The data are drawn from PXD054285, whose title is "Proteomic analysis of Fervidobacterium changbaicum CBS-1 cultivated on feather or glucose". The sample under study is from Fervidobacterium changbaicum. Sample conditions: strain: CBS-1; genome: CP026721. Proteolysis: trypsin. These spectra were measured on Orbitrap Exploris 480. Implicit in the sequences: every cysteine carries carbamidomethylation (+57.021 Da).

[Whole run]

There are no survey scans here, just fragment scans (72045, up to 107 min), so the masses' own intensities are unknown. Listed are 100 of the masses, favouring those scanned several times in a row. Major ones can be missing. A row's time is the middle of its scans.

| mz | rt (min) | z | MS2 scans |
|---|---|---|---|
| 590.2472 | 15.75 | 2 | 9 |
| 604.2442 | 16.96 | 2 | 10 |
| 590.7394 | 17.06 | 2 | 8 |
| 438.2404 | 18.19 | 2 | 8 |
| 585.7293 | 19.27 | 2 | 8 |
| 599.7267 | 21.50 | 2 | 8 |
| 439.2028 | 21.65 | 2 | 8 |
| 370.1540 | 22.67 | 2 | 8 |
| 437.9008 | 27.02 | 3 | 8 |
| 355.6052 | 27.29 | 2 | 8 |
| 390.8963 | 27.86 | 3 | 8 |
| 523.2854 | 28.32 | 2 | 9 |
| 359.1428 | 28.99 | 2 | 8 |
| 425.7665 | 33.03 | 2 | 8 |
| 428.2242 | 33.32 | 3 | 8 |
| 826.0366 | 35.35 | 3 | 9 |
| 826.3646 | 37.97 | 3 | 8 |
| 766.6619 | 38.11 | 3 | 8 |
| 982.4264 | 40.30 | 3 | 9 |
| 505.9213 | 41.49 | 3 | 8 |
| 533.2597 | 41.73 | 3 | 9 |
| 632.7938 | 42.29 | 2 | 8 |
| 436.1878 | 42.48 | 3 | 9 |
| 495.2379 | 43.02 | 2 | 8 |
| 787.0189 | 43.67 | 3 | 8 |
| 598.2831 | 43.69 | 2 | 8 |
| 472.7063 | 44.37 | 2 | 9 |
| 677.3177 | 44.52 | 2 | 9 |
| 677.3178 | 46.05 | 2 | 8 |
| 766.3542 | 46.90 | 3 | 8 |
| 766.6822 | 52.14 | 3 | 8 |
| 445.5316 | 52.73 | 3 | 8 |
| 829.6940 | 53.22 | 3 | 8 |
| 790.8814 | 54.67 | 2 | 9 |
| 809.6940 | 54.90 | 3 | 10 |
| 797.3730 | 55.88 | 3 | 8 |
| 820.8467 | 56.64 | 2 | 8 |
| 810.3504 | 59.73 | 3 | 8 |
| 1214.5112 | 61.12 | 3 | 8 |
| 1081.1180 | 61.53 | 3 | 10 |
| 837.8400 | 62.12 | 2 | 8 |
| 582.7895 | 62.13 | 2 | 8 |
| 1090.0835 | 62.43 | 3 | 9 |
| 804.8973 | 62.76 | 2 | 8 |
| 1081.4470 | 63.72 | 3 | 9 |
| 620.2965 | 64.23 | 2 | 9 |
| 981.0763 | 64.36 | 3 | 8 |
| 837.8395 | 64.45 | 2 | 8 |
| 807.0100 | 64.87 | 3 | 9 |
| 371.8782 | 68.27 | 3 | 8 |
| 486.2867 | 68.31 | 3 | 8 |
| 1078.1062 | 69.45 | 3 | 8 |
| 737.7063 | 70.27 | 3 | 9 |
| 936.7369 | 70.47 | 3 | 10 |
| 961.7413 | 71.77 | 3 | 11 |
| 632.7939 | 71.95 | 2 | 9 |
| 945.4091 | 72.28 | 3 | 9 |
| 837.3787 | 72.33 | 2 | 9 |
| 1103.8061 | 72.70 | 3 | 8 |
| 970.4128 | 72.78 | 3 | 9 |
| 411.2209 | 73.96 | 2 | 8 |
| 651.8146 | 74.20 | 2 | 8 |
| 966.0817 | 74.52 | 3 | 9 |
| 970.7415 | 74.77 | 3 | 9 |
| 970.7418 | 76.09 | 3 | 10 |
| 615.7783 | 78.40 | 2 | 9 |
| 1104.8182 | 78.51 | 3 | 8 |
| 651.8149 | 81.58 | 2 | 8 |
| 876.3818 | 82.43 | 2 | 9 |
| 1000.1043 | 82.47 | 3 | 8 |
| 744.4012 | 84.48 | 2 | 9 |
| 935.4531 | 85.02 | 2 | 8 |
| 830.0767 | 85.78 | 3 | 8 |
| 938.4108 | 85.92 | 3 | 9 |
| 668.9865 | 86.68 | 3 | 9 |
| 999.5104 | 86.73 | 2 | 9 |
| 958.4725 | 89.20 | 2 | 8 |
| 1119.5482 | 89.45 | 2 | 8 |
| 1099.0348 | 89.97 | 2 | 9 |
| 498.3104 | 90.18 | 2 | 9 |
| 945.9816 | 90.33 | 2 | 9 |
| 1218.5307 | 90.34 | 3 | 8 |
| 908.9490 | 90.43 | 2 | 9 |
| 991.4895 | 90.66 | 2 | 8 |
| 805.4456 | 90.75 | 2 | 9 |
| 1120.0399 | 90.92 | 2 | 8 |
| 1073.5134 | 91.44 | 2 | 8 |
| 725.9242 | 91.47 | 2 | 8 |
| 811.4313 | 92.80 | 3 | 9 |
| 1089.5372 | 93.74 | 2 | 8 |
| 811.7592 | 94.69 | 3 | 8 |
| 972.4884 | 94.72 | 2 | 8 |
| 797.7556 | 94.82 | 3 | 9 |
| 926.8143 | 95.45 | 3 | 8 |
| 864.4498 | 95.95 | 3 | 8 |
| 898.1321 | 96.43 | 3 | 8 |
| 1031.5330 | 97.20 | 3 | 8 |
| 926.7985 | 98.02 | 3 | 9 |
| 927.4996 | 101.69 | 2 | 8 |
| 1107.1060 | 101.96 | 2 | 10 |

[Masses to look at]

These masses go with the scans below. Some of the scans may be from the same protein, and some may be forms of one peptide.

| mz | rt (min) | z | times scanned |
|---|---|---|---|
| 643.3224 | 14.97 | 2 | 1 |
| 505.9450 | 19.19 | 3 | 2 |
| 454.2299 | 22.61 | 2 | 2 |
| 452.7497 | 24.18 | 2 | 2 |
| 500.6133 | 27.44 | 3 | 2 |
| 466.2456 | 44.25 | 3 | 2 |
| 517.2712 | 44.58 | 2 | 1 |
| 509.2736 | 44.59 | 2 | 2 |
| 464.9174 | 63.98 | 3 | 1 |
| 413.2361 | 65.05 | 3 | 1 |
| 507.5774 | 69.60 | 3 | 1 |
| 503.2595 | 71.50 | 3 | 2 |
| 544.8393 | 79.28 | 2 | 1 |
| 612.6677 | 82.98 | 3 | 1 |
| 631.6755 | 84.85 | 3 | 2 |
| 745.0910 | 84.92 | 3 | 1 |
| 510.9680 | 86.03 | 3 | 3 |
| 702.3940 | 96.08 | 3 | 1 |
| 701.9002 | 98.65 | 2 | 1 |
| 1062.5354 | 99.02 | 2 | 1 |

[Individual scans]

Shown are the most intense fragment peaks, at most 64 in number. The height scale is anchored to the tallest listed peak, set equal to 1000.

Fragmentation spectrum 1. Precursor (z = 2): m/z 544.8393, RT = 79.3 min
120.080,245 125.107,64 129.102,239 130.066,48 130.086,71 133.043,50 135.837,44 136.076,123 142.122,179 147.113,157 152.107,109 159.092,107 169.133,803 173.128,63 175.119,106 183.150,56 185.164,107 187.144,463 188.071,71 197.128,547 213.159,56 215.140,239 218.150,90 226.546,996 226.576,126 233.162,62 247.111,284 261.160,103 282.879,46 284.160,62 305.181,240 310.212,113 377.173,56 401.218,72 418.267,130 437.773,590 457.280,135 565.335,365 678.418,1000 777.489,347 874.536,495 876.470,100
Fragment annotation: 147.113 y1, 218.150 y2, 305.181 y3, 418.267 y4, 565.335 y5, 678.418 y6, 777.489 y7, 874.536 y8, 437.773 y8²⁺, 215.140 b2, 129.102 y1-H2O, 130.086 y1-NH3, 197.128 b2-H2O, 187.144 a2, 185.164 int(VI-CO), 213.159 int(VI), 261.160 int(IF), 310.212 int(PVI), 457.280 int(PVIF), 120.080 imm. F
Best candidate: LTPVIFLSAK, near certain
From: DNA-binding response regulator (CBS1_08385, A0ABX5QTY5)

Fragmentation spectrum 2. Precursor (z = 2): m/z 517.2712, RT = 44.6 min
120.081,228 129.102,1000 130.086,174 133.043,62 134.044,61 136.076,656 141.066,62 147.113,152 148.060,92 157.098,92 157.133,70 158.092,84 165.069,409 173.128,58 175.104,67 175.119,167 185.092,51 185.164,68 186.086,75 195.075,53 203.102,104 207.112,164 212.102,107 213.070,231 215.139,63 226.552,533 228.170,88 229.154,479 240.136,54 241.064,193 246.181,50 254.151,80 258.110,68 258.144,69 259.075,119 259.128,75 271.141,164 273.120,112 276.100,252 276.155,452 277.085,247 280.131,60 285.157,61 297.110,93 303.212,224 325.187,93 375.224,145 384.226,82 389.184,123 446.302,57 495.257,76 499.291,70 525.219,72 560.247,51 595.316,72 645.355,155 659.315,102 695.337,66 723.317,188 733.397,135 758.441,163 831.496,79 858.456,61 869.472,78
Fragment annotation: 148.060 y1, 276.155 y2, 375.224 y3, 645.355 y6, 758.441 y7, 276.100 b2, 389.184 b3, 560.247 b5, 659.315 b6, 258.144 y2-H2O, 259.128 y2-NH3, 212.102 b2-CH4SO, 259.075 b2-NH3, 325.187 b3-CH4SO, 595.316 b6-CH4SO
Best candidate: M[Oxidation]QLGNVVKE, near certain
From: DNA-binding response regulator (CBS1_08385, A0ABX5QTY5)

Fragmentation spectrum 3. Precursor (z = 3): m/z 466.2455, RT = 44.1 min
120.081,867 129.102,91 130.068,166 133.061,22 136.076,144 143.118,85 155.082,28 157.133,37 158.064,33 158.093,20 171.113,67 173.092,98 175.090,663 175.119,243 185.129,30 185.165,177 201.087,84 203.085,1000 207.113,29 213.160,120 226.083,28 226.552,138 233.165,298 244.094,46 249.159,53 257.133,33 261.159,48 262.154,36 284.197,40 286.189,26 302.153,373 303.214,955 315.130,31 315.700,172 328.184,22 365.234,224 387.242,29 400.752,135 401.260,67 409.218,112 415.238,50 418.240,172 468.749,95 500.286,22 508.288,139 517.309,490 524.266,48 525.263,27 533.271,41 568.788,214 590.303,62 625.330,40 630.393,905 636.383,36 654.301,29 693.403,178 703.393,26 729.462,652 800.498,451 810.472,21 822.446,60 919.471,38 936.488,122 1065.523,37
Fragment annotation: 175.119 y1, 262.154 y2, 409.218 y3, 508.288 y4, 636.383 y5, 693.403 y6, 822.446 y7, 936.488 y8, 468.749 y8²⁺, 1065.523 y9, 533.271 y9²⁺, 568.788 y10²⁺, 625.330 y11²⁺, 261.159 b2, 158.093 y1-NH3, 919.471 y8-NH3, 524.266 y9-H2O²⁺, 233.165 a2, 315.130 int(AEN), 120.081 imm. F
Best candidate: FLAENEGKVFSR, near certain
From: DNA-binding response regulator (CBS1_08385, A0ABX5QTY5)

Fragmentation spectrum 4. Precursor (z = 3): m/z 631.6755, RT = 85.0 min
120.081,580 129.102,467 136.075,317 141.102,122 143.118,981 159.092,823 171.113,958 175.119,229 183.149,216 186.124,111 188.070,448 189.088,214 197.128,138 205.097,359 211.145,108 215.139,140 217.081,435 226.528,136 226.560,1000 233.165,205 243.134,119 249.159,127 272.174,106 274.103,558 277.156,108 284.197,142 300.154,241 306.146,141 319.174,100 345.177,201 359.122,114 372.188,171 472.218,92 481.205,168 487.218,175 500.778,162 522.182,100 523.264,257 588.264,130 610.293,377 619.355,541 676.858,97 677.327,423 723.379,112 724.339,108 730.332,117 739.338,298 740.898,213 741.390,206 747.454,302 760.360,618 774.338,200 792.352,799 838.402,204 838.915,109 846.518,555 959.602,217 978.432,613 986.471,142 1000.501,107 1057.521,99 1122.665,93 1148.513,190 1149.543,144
Fragment annotation: 175.119 y1, 619.355 y5, 747.454 y6, 846.518 y7, 959.602 y8, 1122.665 y9, 676.858 y11²⁺, 740.898 y13²⁺, 171.113 b2, 300.154 b3, 143.118 a2, 120.081 imm. F, 136.075 imm. Y
Best candidate: GLELGADDYIVKPFSIR, near certain
From: DNA-binding response regulator (CBS1_08385, A0ABX5QTY5)

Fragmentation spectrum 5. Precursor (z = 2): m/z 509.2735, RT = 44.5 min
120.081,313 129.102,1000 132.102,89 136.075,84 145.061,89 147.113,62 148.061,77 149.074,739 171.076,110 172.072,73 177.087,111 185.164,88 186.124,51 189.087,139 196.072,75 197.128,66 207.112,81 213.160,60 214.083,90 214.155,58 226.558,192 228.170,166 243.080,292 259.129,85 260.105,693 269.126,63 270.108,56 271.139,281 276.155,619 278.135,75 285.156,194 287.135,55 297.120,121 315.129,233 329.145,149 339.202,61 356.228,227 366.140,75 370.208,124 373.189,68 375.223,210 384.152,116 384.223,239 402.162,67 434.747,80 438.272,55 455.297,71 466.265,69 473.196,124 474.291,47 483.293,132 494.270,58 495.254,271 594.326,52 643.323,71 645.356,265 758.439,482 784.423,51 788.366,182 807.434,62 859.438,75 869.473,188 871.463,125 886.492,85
Compared with scan 2, this peptide measures about 16.00 Da lighter. Recurring here: that scan's y1, y2, y3, y6 and y7. Moved by the same mass: that scan's b2 to 260.105, b3 to 373.189, b6 to 643.323.
Fragment annotation: 148.061 y1, 276.155 y2, 375.223 y3, 474.291 y4, 645.356 y6, 758.439 y7, 886.492 y8, 260.105 b2, 373.189 b3, 643.323 b6, 259.129 y2-NH3, 869.473 y8-NH3, 434.747 y8-H2O²⁺, 243.080 b2-NH3, 271.139 int(GNV), 285.156 int(LGN), 370.208 int(GNVV), 384.223 int(LGNV)
Best candidate: MQLGNVVKE, near certain
From: DNA-binding response regulator (CBS1_08385, A0ABX5QTY5)

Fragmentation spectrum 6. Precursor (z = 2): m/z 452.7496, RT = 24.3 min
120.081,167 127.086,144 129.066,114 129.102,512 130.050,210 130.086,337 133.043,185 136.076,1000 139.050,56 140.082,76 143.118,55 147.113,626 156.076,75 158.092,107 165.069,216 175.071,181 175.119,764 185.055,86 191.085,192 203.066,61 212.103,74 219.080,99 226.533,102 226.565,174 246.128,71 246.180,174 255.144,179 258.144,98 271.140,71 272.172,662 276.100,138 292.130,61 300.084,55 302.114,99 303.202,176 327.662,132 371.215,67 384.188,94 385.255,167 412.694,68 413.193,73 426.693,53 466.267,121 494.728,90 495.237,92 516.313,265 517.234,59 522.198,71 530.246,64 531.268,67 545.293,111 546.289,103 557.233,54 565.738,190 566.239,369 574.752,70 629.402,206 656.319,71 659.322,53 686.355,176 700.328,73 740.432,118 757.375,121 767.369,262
Relative to scan 2, this peptide measures about 129.04 Da lighter. Shared peaks include scan 2's b2 and b6. Shifted by that mass: scan 2's y2 to 147.113 (y1 here), y3 to 246.180 (y2 here), y6 to 516.313 (y5 here), y7 to 629.402 (y6 here).
Fragment annotation: 147.113 y1, 246.180 y2, 516.313 y5, 629.402 y6, 276.100 b2, 659.322 b6, 129.102 y1-H2O, 130.086 y1-NH3, 740.432 y7-NH3, 212.103 b2-CH4SO
Best candidate: M[Oxidation]QLGNVVK, near certain
From: DNA-binding response regulator (CBS1_08385, A0ABX5QTY5)

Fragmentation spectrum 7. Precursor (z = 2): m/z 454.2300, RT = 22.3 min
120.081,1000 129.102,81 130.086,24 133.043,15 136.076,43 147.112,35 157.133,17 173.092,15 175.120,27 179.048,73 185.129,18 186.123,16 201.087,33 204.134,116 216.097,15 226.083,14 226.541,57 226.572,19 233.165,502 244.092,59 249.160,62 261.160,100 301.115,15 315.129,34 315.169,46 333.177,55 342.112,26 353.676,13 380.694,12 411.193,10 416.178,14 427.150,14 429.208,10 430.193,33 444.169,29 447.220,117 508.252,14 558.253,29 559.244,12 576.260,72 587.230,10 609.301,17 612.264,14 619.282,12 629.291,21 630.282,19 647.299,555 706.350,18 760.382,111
Against scan 3, the neutral mass is about 489.27 Da lighter. Recurring here: scan 3's b2. Shifted by that mass: that scan's y5 to 147.112 (y1 here), y6 to 204.134 (y2 here), y7 to 333.177 (y3 here), y8 to 447.220 (y4 here), y9 to 576.260 (y5 here).
Fragment annotation: 147.112 y1, 204.134 y2, 333.177 y3, 447.220 y4, 576.260 y5, 647.299 y6, 760.382 y7, 380.694 y7²⁺, 261.160 b2, 129.102 y1-H2O, 130.086 y1-NH3, 186.123 y2-H2O, 315.169 y3-H2O, 429.208 y4-H2O, 430.193 y4-NH3, 629.291 y6-H2O, 558.253 b5-NH3, 233.165 a2, 157.133 int(LA-CO), 173.092 int(AE-CO), 185.129 int(LA), 201.087 int(AE), 216.097 int(EN-CO), 226.083 int(EN-H2O), 244.092 int(EN), 301.115 int(NEG), 315.129 int(AEN), 444.169 int(AENE), 120.081 imm. F
Best candidate: FLAENEGK, near certain
From: DNA-binding response regulator (CBS1_08385, A0ABX5QTY5)

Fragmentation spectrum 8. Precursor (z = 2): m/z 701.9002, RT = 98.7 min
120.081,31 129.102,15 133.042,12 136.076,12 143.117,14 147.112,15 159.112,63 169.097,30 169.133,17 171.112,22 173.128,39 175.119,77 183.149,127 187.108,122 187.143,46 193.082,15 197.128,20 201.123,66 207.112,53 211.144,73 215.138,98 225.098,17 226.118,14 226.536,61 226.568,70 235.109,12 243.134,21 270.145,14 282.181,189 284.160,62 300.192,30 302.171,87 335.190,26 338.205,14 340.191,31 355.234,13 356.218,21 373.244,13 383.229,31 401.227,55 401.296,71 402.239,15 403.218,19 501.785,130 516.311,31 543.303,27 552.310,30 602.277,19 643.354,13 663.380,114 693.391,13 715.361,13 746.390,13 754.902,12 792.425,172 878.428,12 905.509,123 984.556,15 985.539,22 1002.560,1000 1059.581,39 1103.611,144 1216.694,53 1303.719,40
Fragment annotation: 175.119 y1, 516.311 y4, 663.380 y5, 792.425 y6, 905.509 y7, 1002.560 y8, 501.785 y8²⁺, 1103.611 y9, 552.310 y9²⁺, 1216.694 y10, 1303.719 y11, 187.108 b2, 300.192 b3, 984.556 y8-H2O, 985.539 y8-NH3, 543.303 y9-H2O²⁺, 643.354 y11-H2O²⁺, 169.097 b2-H2O, 282.181 b3-H2O, 383.229 b4-H2O, 159.112 a2, 693.391 precursor-NH3²⁺, 173.128 int(SL-CO), 183.149 int(PL-CO), 187.143 int(LT-CO), 197.128 int(LT-H2O), 201.123 int(SL), 211.144 int(PL), 215.138 int(LT), 243.134 int(LE), 284.160 int(SLT-H2O), 302.171 int(SLT), 602.277 int(PLEFD), 715.361 int(PLEFDL), 120.081 imm. F
Best candidate: VSLTPLEFDLLR, near certain
From: DNA-binding response regulator (CBS1_08385, A0ABX5QTY5)

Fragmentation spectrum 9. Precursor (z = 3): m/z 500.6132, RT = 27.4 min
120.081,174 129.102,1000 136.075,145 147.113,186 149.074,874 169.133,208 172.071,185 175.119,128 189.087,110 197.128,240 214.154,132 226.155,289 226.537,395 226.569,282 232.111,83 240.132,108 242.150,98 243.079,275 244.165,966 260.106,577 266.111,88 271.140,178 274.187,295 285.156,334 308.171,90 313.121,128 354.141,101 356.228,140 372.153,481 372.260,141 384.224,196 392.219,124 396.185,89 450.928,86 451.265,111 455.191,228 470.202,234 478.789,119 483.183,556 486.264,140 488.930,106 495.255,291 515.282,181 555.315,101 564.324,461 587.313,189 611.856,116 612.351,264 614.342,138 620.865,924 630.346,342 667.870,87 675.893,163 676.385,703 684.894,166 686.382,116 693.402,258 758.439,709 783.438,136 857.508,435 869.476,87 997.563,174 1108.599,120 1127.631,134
Relative to scan 5, this peptide measures about 482.29 Da heavier. Shared peaks include that scan's b2. Shifted by that mass: scan 5's y1 to 630.346 (y5 here), y2 to 758.439 (y6 here), y3 to 857.508 (y7 here), y6 to 1127.631 (y10 here).
Fragment annotation: 147.113 y1, 244.165 y2, 372.260 y3, 630.346 y5, 758.439 y6, 857.508 y7, 478.789 y8²⁺, 1127.631 y10, 564.324 y10²⁺, 620.865 y11²⁺, 684.894 y12²⁺, 260.106 b2, 129.102 y1-H2O, 226.155 y2-H2O, 242.150 y4-H2O²⁺, 555.315 y10-H2O²⁺, 611.856 y11-H2O²⁺, 612.351 y11-NH3²⁺, 675.893 y12-H2O²⁺, 676.385 y12-NH3²⁺, 243.079 b2-NH3, 232.111 a2, 172.071 int(GN), 271.140 int(GNV), 285.156 int(LGN), 384.224 int(LGNV), 515.282 int(KEEK)
Best candidate: MQLGNVVKEEKPK, near certain
From: DNA-binding response regulator (CBS1_08385, A0ABX5QTY5)

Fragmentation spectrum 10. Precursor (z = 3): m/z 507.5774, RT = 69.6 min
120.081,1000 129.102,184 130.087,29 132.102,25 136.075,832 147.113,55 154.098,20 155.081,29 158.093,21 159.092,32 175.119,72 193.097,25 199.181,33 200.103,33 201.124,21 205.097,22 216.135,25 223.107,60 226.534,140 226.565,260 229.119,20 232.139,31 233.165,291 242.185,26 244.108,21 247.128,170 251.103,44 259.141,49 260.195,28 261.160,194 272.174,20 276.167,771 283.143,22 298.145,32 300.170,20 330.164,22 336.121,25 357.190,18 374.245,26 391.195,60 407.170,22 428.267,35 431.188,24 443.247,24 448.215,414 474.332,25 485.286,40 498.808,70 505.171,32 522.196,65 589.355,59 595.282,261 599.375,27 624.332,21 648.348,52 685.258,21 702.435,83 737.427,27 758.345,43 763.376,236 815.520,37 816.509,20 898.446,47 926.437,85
Fragment annotation: 175.119 y1, 276.167 y2, 391.195 y3, 448.215 y4, 595.282 y5, 298.145 y5²⁺, 758.345 y6, 242.185 b2, 428.267 b3, 485.286 b4, 648.348 b5, 763.376 b6, 926.437 b7, 158.093 y1-NH3, 259.141 y2-NH3, 431.188 y4-NH3, 898.446 a7, 205.097 int(FG), 244.108 int(WG), 272.174 int(LW-CO), 300.170 int(LW), 336.121 int(GYD), 357.190 int(LWG), 407.170 int(WGY), 522.196 int(WGYD), 120.081 imm. F, 136.075 imm. Y, 159.092 imm. W
Best candidate: KLWGYDYFGDTR, near certain
From: DNA-binding response regulator (CBS1_08385, A0ABX5QTY5)

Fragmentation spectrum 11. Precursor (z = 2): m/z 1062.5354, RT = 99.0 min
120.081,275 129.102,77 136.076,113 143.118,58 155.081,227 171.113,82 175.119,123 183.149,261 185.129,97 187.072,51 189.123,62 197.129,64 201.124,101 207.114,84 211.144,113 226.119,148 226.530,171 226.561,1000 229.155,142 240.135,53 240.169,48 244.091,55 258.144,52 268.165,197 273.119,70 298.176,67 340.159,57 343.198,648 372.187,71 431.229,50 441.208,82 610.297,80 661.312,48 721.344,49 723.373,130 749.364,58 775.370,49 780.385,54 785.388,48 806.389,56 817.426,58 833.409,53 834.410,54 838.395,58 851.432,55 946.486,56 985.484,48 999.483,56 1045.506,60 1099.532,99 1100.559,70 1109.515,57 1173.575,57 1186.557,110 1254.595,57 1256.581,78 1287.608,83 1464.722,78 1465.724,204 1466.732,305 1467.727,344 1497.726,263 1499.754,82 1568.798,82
Fragment annotation: no ion series assigned
Best candidate: unassigned

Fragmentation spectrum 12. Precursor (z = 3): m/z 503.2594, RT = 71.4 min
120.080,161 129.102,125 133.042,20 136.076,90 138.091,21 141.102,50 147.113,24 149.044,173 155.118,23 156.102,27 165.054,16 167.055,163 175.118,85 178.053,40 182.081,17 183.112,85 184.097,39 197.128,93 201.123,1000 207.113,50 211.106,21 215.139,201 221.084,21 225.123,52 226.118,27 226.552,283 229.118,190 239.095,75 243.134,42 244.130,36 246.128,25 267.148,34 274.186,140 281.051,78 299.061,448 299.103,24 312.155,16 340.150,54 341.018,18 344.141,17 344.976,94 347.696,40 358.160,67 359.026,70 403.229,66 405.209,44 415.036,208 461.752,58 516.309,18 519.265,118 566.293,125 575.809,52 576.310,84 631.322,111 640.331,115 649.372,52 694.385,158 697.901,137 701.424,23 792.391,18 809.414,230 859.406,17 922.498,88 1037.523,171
Fragment annotation: 175.118 y1, 274.186 y2, 403.229 y3, 566.293 y4, 694.385 y5, 347.696 y5²⁺, 809.414 y6, 405.209 y6²⁺, 922.498 y7, 461.752 y7²⁺, 1037.523 y8, 519.265 y8²⁺, 575.809 y9²⁺, 640.331 y10²⁺, 229.118 b2, 358.160 b3, 792.391 y6-NH3, 631.322 y10-H2O²⁺, 211.106 b2-H2O, 340.150 b3-H2O, 201.123 a2, 215.139 int(LE-CO), 225.123 int(LE-H2O), 243.134 int(LE), 244.130 int(DK), 344.141 int(DID), 136.076 imm. Y
Best candidate: DLEIDIDKYEVR, near certain
From: DNA-binding response regulator (CBS1_08385, A0ABX5QTY5)

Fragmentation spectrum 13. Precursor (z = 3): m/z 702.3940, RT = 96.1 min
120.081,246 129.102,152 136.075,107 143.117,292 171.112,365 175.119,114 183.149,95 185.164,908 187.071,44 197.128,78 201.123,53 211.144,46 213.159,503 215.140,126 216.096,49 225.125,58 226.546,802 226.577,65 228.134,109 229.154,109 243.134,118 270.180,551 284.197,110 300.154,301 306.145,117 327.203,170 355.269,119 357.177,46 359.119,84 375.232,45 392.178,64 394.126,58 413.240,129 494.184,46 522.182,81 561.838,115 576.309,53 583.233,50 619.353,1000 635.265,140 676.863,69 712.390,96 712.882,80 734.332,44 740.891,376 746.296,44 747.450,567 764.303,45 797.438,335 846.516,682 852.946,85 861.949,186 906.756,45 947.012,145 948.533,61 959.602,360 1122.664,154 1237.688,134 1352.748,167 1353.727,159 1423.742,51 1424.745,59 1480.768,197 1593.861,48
Against scan 4, the neutral mass is about 212.16 Da heavier. Shared peaks include scan 4's y1, y5, y6, y7, y8, y9, y11²⁺ and y13²⁺.
Fragment annotation: 175.119 y1, 375.232 y3, 619.353 y5, 747.450 y6, 846.516 y7, 959.602 y8, 1122.664 y9, 561.838 y9²⁺, 1237.688 y10, 676.863 y11²⁺, 1423.742 y12, 712.390 y12²⁺, 1480.768 y13, 740.891 y13²⁺, 1593.861 y14, 797.438 y14²⁺, 861.949 y15²⁺, 947.012 y17²⁺, 213.159 b2, 270.180 b3, 852.946 y15-H2O²⁺, 185.164 a2, 143.117 int(LG-CO), 171.112 int(LG), 187.071 int(AD), 201.123 int(SI), 215.140 int(LE-CO), 225.125 int(LE-H2O), 243.134 int(LE), 284.197 int(LGL), 300.154 int(GLE), 357.177 int(LGAD), 359.119 int(GADD), 392.178 int(DYI), 394.126 int(DDY), 413.240 int(LGLE), 120.081 imm. F, 136.075 imm. Y, 1424.745 y12 M+1
Best candidate: VLGLELGADDYIVKPFSIR, near certain
From: DNA-binding response regulator (CBS1_08385, A0ABX5QTY5)

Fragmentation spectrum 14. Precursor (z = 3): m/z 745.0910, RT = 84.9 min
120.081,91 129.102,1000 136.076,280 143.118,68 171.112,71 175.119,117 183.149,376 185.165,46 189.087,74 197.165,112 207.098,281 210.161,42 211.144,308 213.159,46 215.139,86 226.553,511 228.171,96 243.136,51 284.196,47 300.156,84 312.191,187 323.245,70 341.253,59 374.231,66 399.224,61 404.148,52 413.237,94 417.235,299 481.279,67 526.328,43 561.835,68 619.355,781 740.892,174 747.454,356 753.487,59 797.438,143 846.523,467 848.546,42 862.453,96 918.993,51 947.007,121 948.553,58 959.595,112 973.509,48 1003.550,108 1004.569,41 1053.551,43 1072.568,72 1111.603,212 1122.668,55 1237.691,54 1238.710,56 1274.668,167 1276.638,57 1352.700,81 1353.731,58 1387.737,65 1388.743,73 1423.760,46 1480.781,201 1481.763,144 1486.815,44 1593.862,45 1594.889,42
Relative to scan 13, the neutral mass is about 128.09 Da heavier. Shared peaks include scan 13's y9²⁺, y10, y12, y13, y13²⁺, y14, y14²⁺ and y17²⁺. Moved by the same mass: scan 13's b2 to 341.253 (b3 here).
Fragment annotation: 175.119 y1, 619.355 y5, 747.454 y6, 374.231 y6²⁺, 846.523 y7, 959.595 y8, 1122.668 y9, 561.835 y9²⁺, 1237.691 y10, 1423.760 y12, 1480.781 y13, 740.892 y13²⁺, 1593.862 y14, 797.438 y14²⁺, 947.007 y17²⁺, 1003.550 y18²⁺, 228.171 b2, 341.253 b3, 753.487 b7, 1111.603 b11, 1274.668 b12, 1387.737 b13, 1486.815 b14, 210.161 b2-H2O, 211.144 b2-NH3, 323.245 b3-H2O, 312.191 b6-NH3²⁺, 143.118 int(LG-CO), 171.112 int(LG), 185.165 int(VL-CO), 213.159 int(VL), 215.139 int(LE-CO), 243.136 int(LE), 284.196 int(LGL), 300.156 int(GLE), 413.237 int(LGLE), 120.081 imm. F, 136.076 imm. Y, 1388.743 b13 M+1
Best candidate: KVLGLELGADDYIVKPFSIR, near certain
From: DNA-binding response regulator (CBS1_08385, A0ABX5QTY5)

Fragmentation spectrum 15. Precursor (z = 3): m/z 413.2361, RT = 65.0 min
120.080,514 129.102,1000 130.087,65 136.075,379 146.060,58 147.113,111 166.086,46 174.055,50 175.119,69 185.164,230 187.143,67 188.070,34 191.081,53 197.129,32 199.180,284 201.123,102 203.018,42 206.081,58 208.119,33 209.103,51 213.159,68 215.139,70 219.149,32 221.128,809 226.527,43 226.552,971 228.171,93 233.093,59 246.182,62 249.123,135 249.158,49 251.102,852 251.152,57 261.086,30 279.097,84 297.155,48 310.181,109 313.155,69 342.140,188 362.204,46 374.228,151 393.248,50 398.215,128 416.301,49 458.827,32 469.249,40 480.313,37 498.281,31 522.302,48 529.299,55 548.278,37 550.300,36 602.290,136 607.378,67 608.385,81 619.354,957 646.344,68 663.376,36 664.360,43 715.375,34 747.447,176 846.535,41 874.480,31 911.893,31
Relative to scan 4, this peptide measures about 655.32 Da lighter. The peaks in common include that scan's y1, y6 and y7.
Fragment annotation: 175.119 y1, 522.302 y4, 747.447 y6, 374.228 y6²⁺, 846.535 y7, 480.313 y8²⁺, 279.097 b2, 619.354 b5, 310.181 b5²⁺, 261.086 b2-H2O, 251.102 a2, 120.080 imm. F, 136.075 imm. Y
Best candidate: DYIVKPFSIR, near certain
From: DNA-binding response regulator (CBS1_08385, A0ABX5QTY5)

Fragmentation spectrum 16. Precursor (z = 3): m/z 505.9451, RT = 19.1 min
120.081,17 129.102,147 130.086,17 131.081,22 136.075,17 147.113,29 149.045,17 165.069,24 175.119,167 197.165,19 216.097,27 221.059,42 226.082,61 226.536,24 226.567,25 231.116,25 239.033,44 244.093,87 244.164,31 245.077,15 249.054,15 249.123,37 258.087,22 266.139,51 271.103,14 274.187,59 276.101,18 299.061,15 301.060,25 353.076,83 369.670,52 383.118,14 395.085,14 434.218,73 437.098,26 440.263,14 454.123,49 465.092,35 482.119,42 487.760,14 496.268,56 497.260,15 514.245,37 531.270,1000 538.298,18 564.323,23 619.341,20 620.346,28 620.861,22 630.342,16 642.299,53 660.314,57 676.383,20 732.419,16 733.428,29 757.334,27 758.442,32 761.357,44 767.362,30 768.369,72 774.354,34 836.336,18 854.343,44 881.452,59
Compared with scan 9, the neutral mass is about 16.00 Da heavier. Recurring here: scan 9's y1, y2, y5, y6, y10²⁺ and y11²⁺. Moved by the same mass: that scan's b2 to 276.101.
Fragment annotation: 147.113 y1, 244.164 y2, 630.342 y5, 758.442 y6, 564.323 y10²⁺, 620.861 y11²⁺, 276.101 b2, 129.102 y1-H2O, 130.086 y1-NH3, 676.383 y12-NH3²⁺, 258.087 b2-H2O, 642.299 b6-NH3
Best candidate: M[Oxidation]QLGNVVKEEKPK, very likely
From: DNA-binding response regulator (CBS1_08385, A0ABX5QTY5)

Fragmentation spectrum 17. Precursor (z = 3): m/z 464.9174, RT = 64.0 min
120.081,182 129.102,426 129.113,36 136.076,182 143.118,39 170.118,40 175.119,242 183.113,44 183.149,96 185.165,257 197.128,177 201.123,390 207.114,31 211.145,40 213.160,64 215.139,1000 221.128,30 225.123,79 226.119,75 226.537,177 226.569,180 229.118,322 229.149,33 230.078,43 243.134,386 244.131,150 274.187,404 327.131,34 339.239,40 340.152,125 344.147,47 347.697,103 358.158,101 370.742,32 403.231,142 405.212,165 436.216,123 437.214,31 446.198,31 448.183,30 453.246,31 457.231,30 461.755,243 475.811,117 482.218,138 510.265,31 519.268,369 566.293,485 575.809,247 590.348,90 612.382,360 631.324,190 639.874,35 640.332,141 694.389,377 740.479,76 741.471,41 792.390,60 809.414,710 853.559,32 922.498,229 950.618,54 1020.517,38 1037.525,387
Compared with scan 12, the neutral mass is about 115.03 Da lighter. The peaks in common include that scan's y6, y6²⁺, y7, y7²⁺, y8, y8²⁺, y9²⁺ and y10²⁺. Shifted by that mass: that scan's b3 to 243.134 (b2 here).
Fragment annotation: 175.119 y1, 274.187 y2, 403.231 y3, 566.293 y4, 694.389 y5, 347.697 y5²⁺, 809.414 y6, 405.212 y6²⁺, 922.498 y7, 461.755 y7²⁺, 1037.525 y8, 519.268 y8²⁺, 575.809 y9²⁺, 640.332 y10²⁺, 243.134 b2, 792.390 y6-NH3, 453.246 y7-NH3²⁺, 510.265 y8-H2O²⁺, 631.324 y10-H2O²⁺, 225.123 b2-H2O, 215.139 a2, 201.123 int(ID-CO), 229.118 int(ID), 244.131 int(DK), 344.147 int(DID), 457.231 int(IDID), 129.113 imm. R, 136.076 imm. Y
Best candidate: LEIDIDKYEVR, near certain
From: DNA-binding response regulator (CBS1_08385, A0ABX5QTY5)

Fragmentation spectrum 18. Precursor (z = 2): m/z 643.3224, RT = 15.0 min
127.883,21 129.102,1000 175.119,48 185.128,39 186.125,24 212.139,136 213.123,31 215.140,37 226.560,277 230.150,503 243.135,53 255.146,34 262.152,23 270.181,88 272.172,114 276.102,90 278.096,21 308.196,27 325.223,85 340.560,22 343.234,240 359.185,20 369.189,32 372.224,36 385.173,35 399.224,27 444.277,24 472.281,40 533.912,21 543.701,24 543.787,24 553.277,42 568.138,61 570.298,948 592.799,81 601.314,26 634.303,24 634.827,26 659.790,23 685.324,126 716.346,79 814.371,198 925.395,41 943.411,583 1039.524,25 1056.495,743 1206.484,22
Fragment annotation: 175.119 y1, 272.172 y2, 570.298 y5, 685.324 y6, 814.371 y7, 943.411 y8, 1056.495 y9, 592.799 y10²⁺, 230.150 b2, 343.234 b3, 472.281 b4, 601.314 b5, 716.346 b6, 255.146 y2-NH3, 369.189 y3-NH3, 553.277 y5-NH3, 925.395 y8-H2O, 212.139 b2-H2O, 213.123 b2-NH3, 325.223 b3-H2O, 215.140 int(IE-CO), 243.135 int(IE)
Best candidate: TKIEEDPSNPR, near certain
From: DNA-binding response regulator (CBS1_08385, A0ABX5QTY5)

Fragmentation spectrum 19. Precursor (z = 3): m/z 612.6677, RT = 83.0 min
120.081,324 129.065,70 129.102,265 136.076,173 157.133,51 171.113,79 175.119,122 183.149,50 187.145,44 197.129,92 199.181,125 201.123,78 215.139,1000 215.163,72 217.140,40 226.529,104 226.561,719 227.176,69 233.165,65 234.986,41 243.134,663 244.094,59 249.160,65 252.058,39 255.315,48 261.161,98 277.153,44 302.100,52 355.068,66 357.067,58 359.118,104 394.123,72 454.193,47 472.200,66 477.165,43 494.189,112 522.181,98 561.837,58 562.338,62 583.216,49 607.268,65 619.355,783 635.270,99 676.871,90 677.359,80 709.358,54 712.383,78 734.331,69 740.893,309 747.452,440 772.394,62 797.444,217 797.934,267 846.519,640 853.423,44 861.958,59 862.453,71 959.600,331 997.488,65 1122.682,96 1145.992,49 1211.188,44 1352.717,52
Relative to scan 4, the neutral mass is about 57.02 Da lighter. Recurring here: that scan's y1, y5, y6, y7, y8, y11²⁺ and y13²⁺. Shifted by that mass: that scan's b3 to 243.134 (b2 here).
Fragment annotation: 175.119 y1, 619.355 y5, 747.452 y6, 846.519 y7, 959.600 y8, 561.837 y9²⁺, 1352.717 y11, 676.871 y11²⁺, 712.383 y12²⁺, 740.893 y13²⁺, 797.444 y14²⁺, 861.958 y15²⁺, 243.134 b2, 215.139 a2, 129.065 int(GA), 171.113 int(LG), 201.123 int(SI), 244.094 int(GAD), 249.160 int(YI-CO), 277.153 int(YI), 302.100 int(ADD), 359.118 int(GADD), 394.123 int(DDY), 120.081 imm. F, 136.076 imm. Y, 562.338 y9²⁺ M+1, 862.453 y15²⁺ M+1
Best candidate: LELGADDYIVKPFSIR, near certain
From: DNA-binding response regulator (CBS1_08385, A0ABX5QTY5)

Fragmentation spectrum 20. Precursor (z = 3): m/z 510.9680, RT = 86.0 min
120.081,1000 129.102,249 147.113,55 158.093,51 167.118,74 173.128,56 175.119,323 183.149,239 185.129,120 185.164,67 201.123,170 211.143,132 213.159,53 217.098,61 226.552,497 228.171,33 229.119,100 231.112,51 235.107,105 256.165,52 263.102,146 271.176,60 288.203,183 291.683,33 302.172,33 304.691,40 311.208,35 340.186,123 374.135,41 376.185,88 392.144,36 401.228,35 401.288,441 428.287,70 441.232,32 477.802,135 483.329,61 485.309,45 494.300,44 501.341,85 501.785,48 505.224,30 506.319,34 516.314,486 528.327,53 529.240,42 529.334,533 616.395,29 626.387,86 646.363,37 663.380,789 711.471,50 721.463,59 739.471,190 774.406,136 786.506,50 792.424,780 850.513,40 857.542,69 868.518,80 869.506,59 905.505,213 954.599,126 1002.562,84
Compared with scan 8, this peptide measures about 128.10 Da heavier. Recurring here: scan 8's y1, y4, y5, y6, y7, y8 and y8²⁺. Moved by the same mass: scan 8's b3 to 428.287 (b4 here).
Fragment annotation: 175.119 y1, 288.203 y2, 401.288 y3, 516.314 y4, 663.380 y5, 792.424 y6, 905.505 y7, 1002.562 y8, 501.785 y8²⁺, 228.171 b2, 428.287 b4, 529.334 b5, 626.387 b6, 739.471 b7, 868.518 b8, 158.093 y1-NH3, 271.176 y2-NH3, 211.143 b2-NH3, 256.165 b5-H2O²⁺, 304.691 b6-H2O²⁺, 721.463 b7-H2O, 501.341 a5, 711.471 a7, 173.128 int(SL-CO), 201.123 int(SL), 229.119 int(DL), 235.107 int(FD-CO), 263.102 int(FD), 302.172 int(SLT), 340.186 int(PLE), 374.135 int(EFD-H2O), 376.185 int(FDL), 392.144 int(EFD), 441.232 int(TPLE), 120.081 imm. F
Best candidate: KVSLTPLEFDLLR, near certain
From: DNA-binding response regulator (CBS1_08385, A0ABX5QTY5)

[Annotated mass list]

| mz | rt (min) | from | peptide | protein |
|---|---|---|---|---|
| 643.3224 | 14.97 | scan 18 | TKIEEDPSNPR | DNA-binding response regulator (A0ABX5QTY5) |
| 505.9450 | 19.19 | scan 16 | M[Oxidation]QLGNVVKEEKPK | DNA-binding response regulator (A0ABX5QTY5) |
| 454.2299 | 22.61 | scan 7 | FLAENEGK | DNA-binding response regulator (A0ABX5QTY5) |
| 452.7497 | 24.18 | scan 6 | M[Oxidation]QLGNVVK | DNA-binding response regulator (A0ABX5QTY5) |
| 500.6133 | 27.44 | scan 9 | MQLGNVVKEEKPK | DNA-binding response regulator (A0ABX5QTY5) |
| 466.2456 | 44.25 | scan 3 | FLAENEGKVFSR | DNA-binding response regulator (A0ABX5QTY5) |
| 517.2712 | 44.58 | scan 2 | M[Oxidation]QLGNVVKE | DNA-binding response regulator (A0ABX5QTY5) |
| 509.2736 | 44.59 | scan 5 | MQLGNVVKE | DNA-binding response regulator (A0ABX5QTY5) |
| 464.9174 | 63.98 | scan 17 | LEIDIDKYEVR | DNA-binding response regulator (A0ABX5QTY5) |
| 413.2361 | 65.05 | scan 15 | DYIVKPFSIR | DNA-binding response regulator (A0ABX5QTY5) |
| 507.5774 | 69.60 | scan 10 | KLWGYDYFGDTR | DNA-binding response regulator (A0ABX5QTY5) |
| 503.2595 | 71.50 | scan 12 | DLEIDIDKYEVR | DNA-binding response regulator (A0ABX5QTY5) |
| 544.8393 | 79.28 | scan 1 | LTPVIFLSAK | DNA-binding response regulator (A0ABX5QTY5) |
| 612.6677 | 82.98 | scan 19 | LELGADDYIVKPFSIR | DNA-binding response regulator (A0ABX5QTY5) |
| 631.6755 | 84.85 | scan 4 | GLELGADDYIVKPFSIR | DNA-binding response regulator (A0ABX5QTY5) |
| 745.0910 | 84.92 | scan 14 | KVLGLELGADDYIVKPFSIR | DNA-binding response regulator (A0ABX5QTY5) |
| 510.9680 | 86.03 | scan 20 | KVSLTPLEFDLLR | DNA-binding response regulator (A0ABX5QTY5) |
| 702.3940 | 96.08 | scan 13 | VLGLELGADDYIVKPFSIR | DNA-binding response regulator (A0ABX5QTY5) |
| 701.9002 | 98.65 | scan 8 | VSLTPLEFDLLR | DNA-binding response regulator (A0ABX5QTY5) |
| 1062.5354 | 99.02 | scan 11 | unassigned | - |

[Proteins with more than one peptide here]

- Scans 1, 2, 3, 4, 5, 6, 7, 8, 9, 10, 12, 13, 14, 15, 16, 17, 18, 19 and 20: 17 peptides of DNA-binding response regulator (CBS1_08385, A0ABX5QTY5). These scans cover residues 77-86, 92-111, 124-136, 142-153, 158-182, 188-199 and 210-220 of its 240 residues.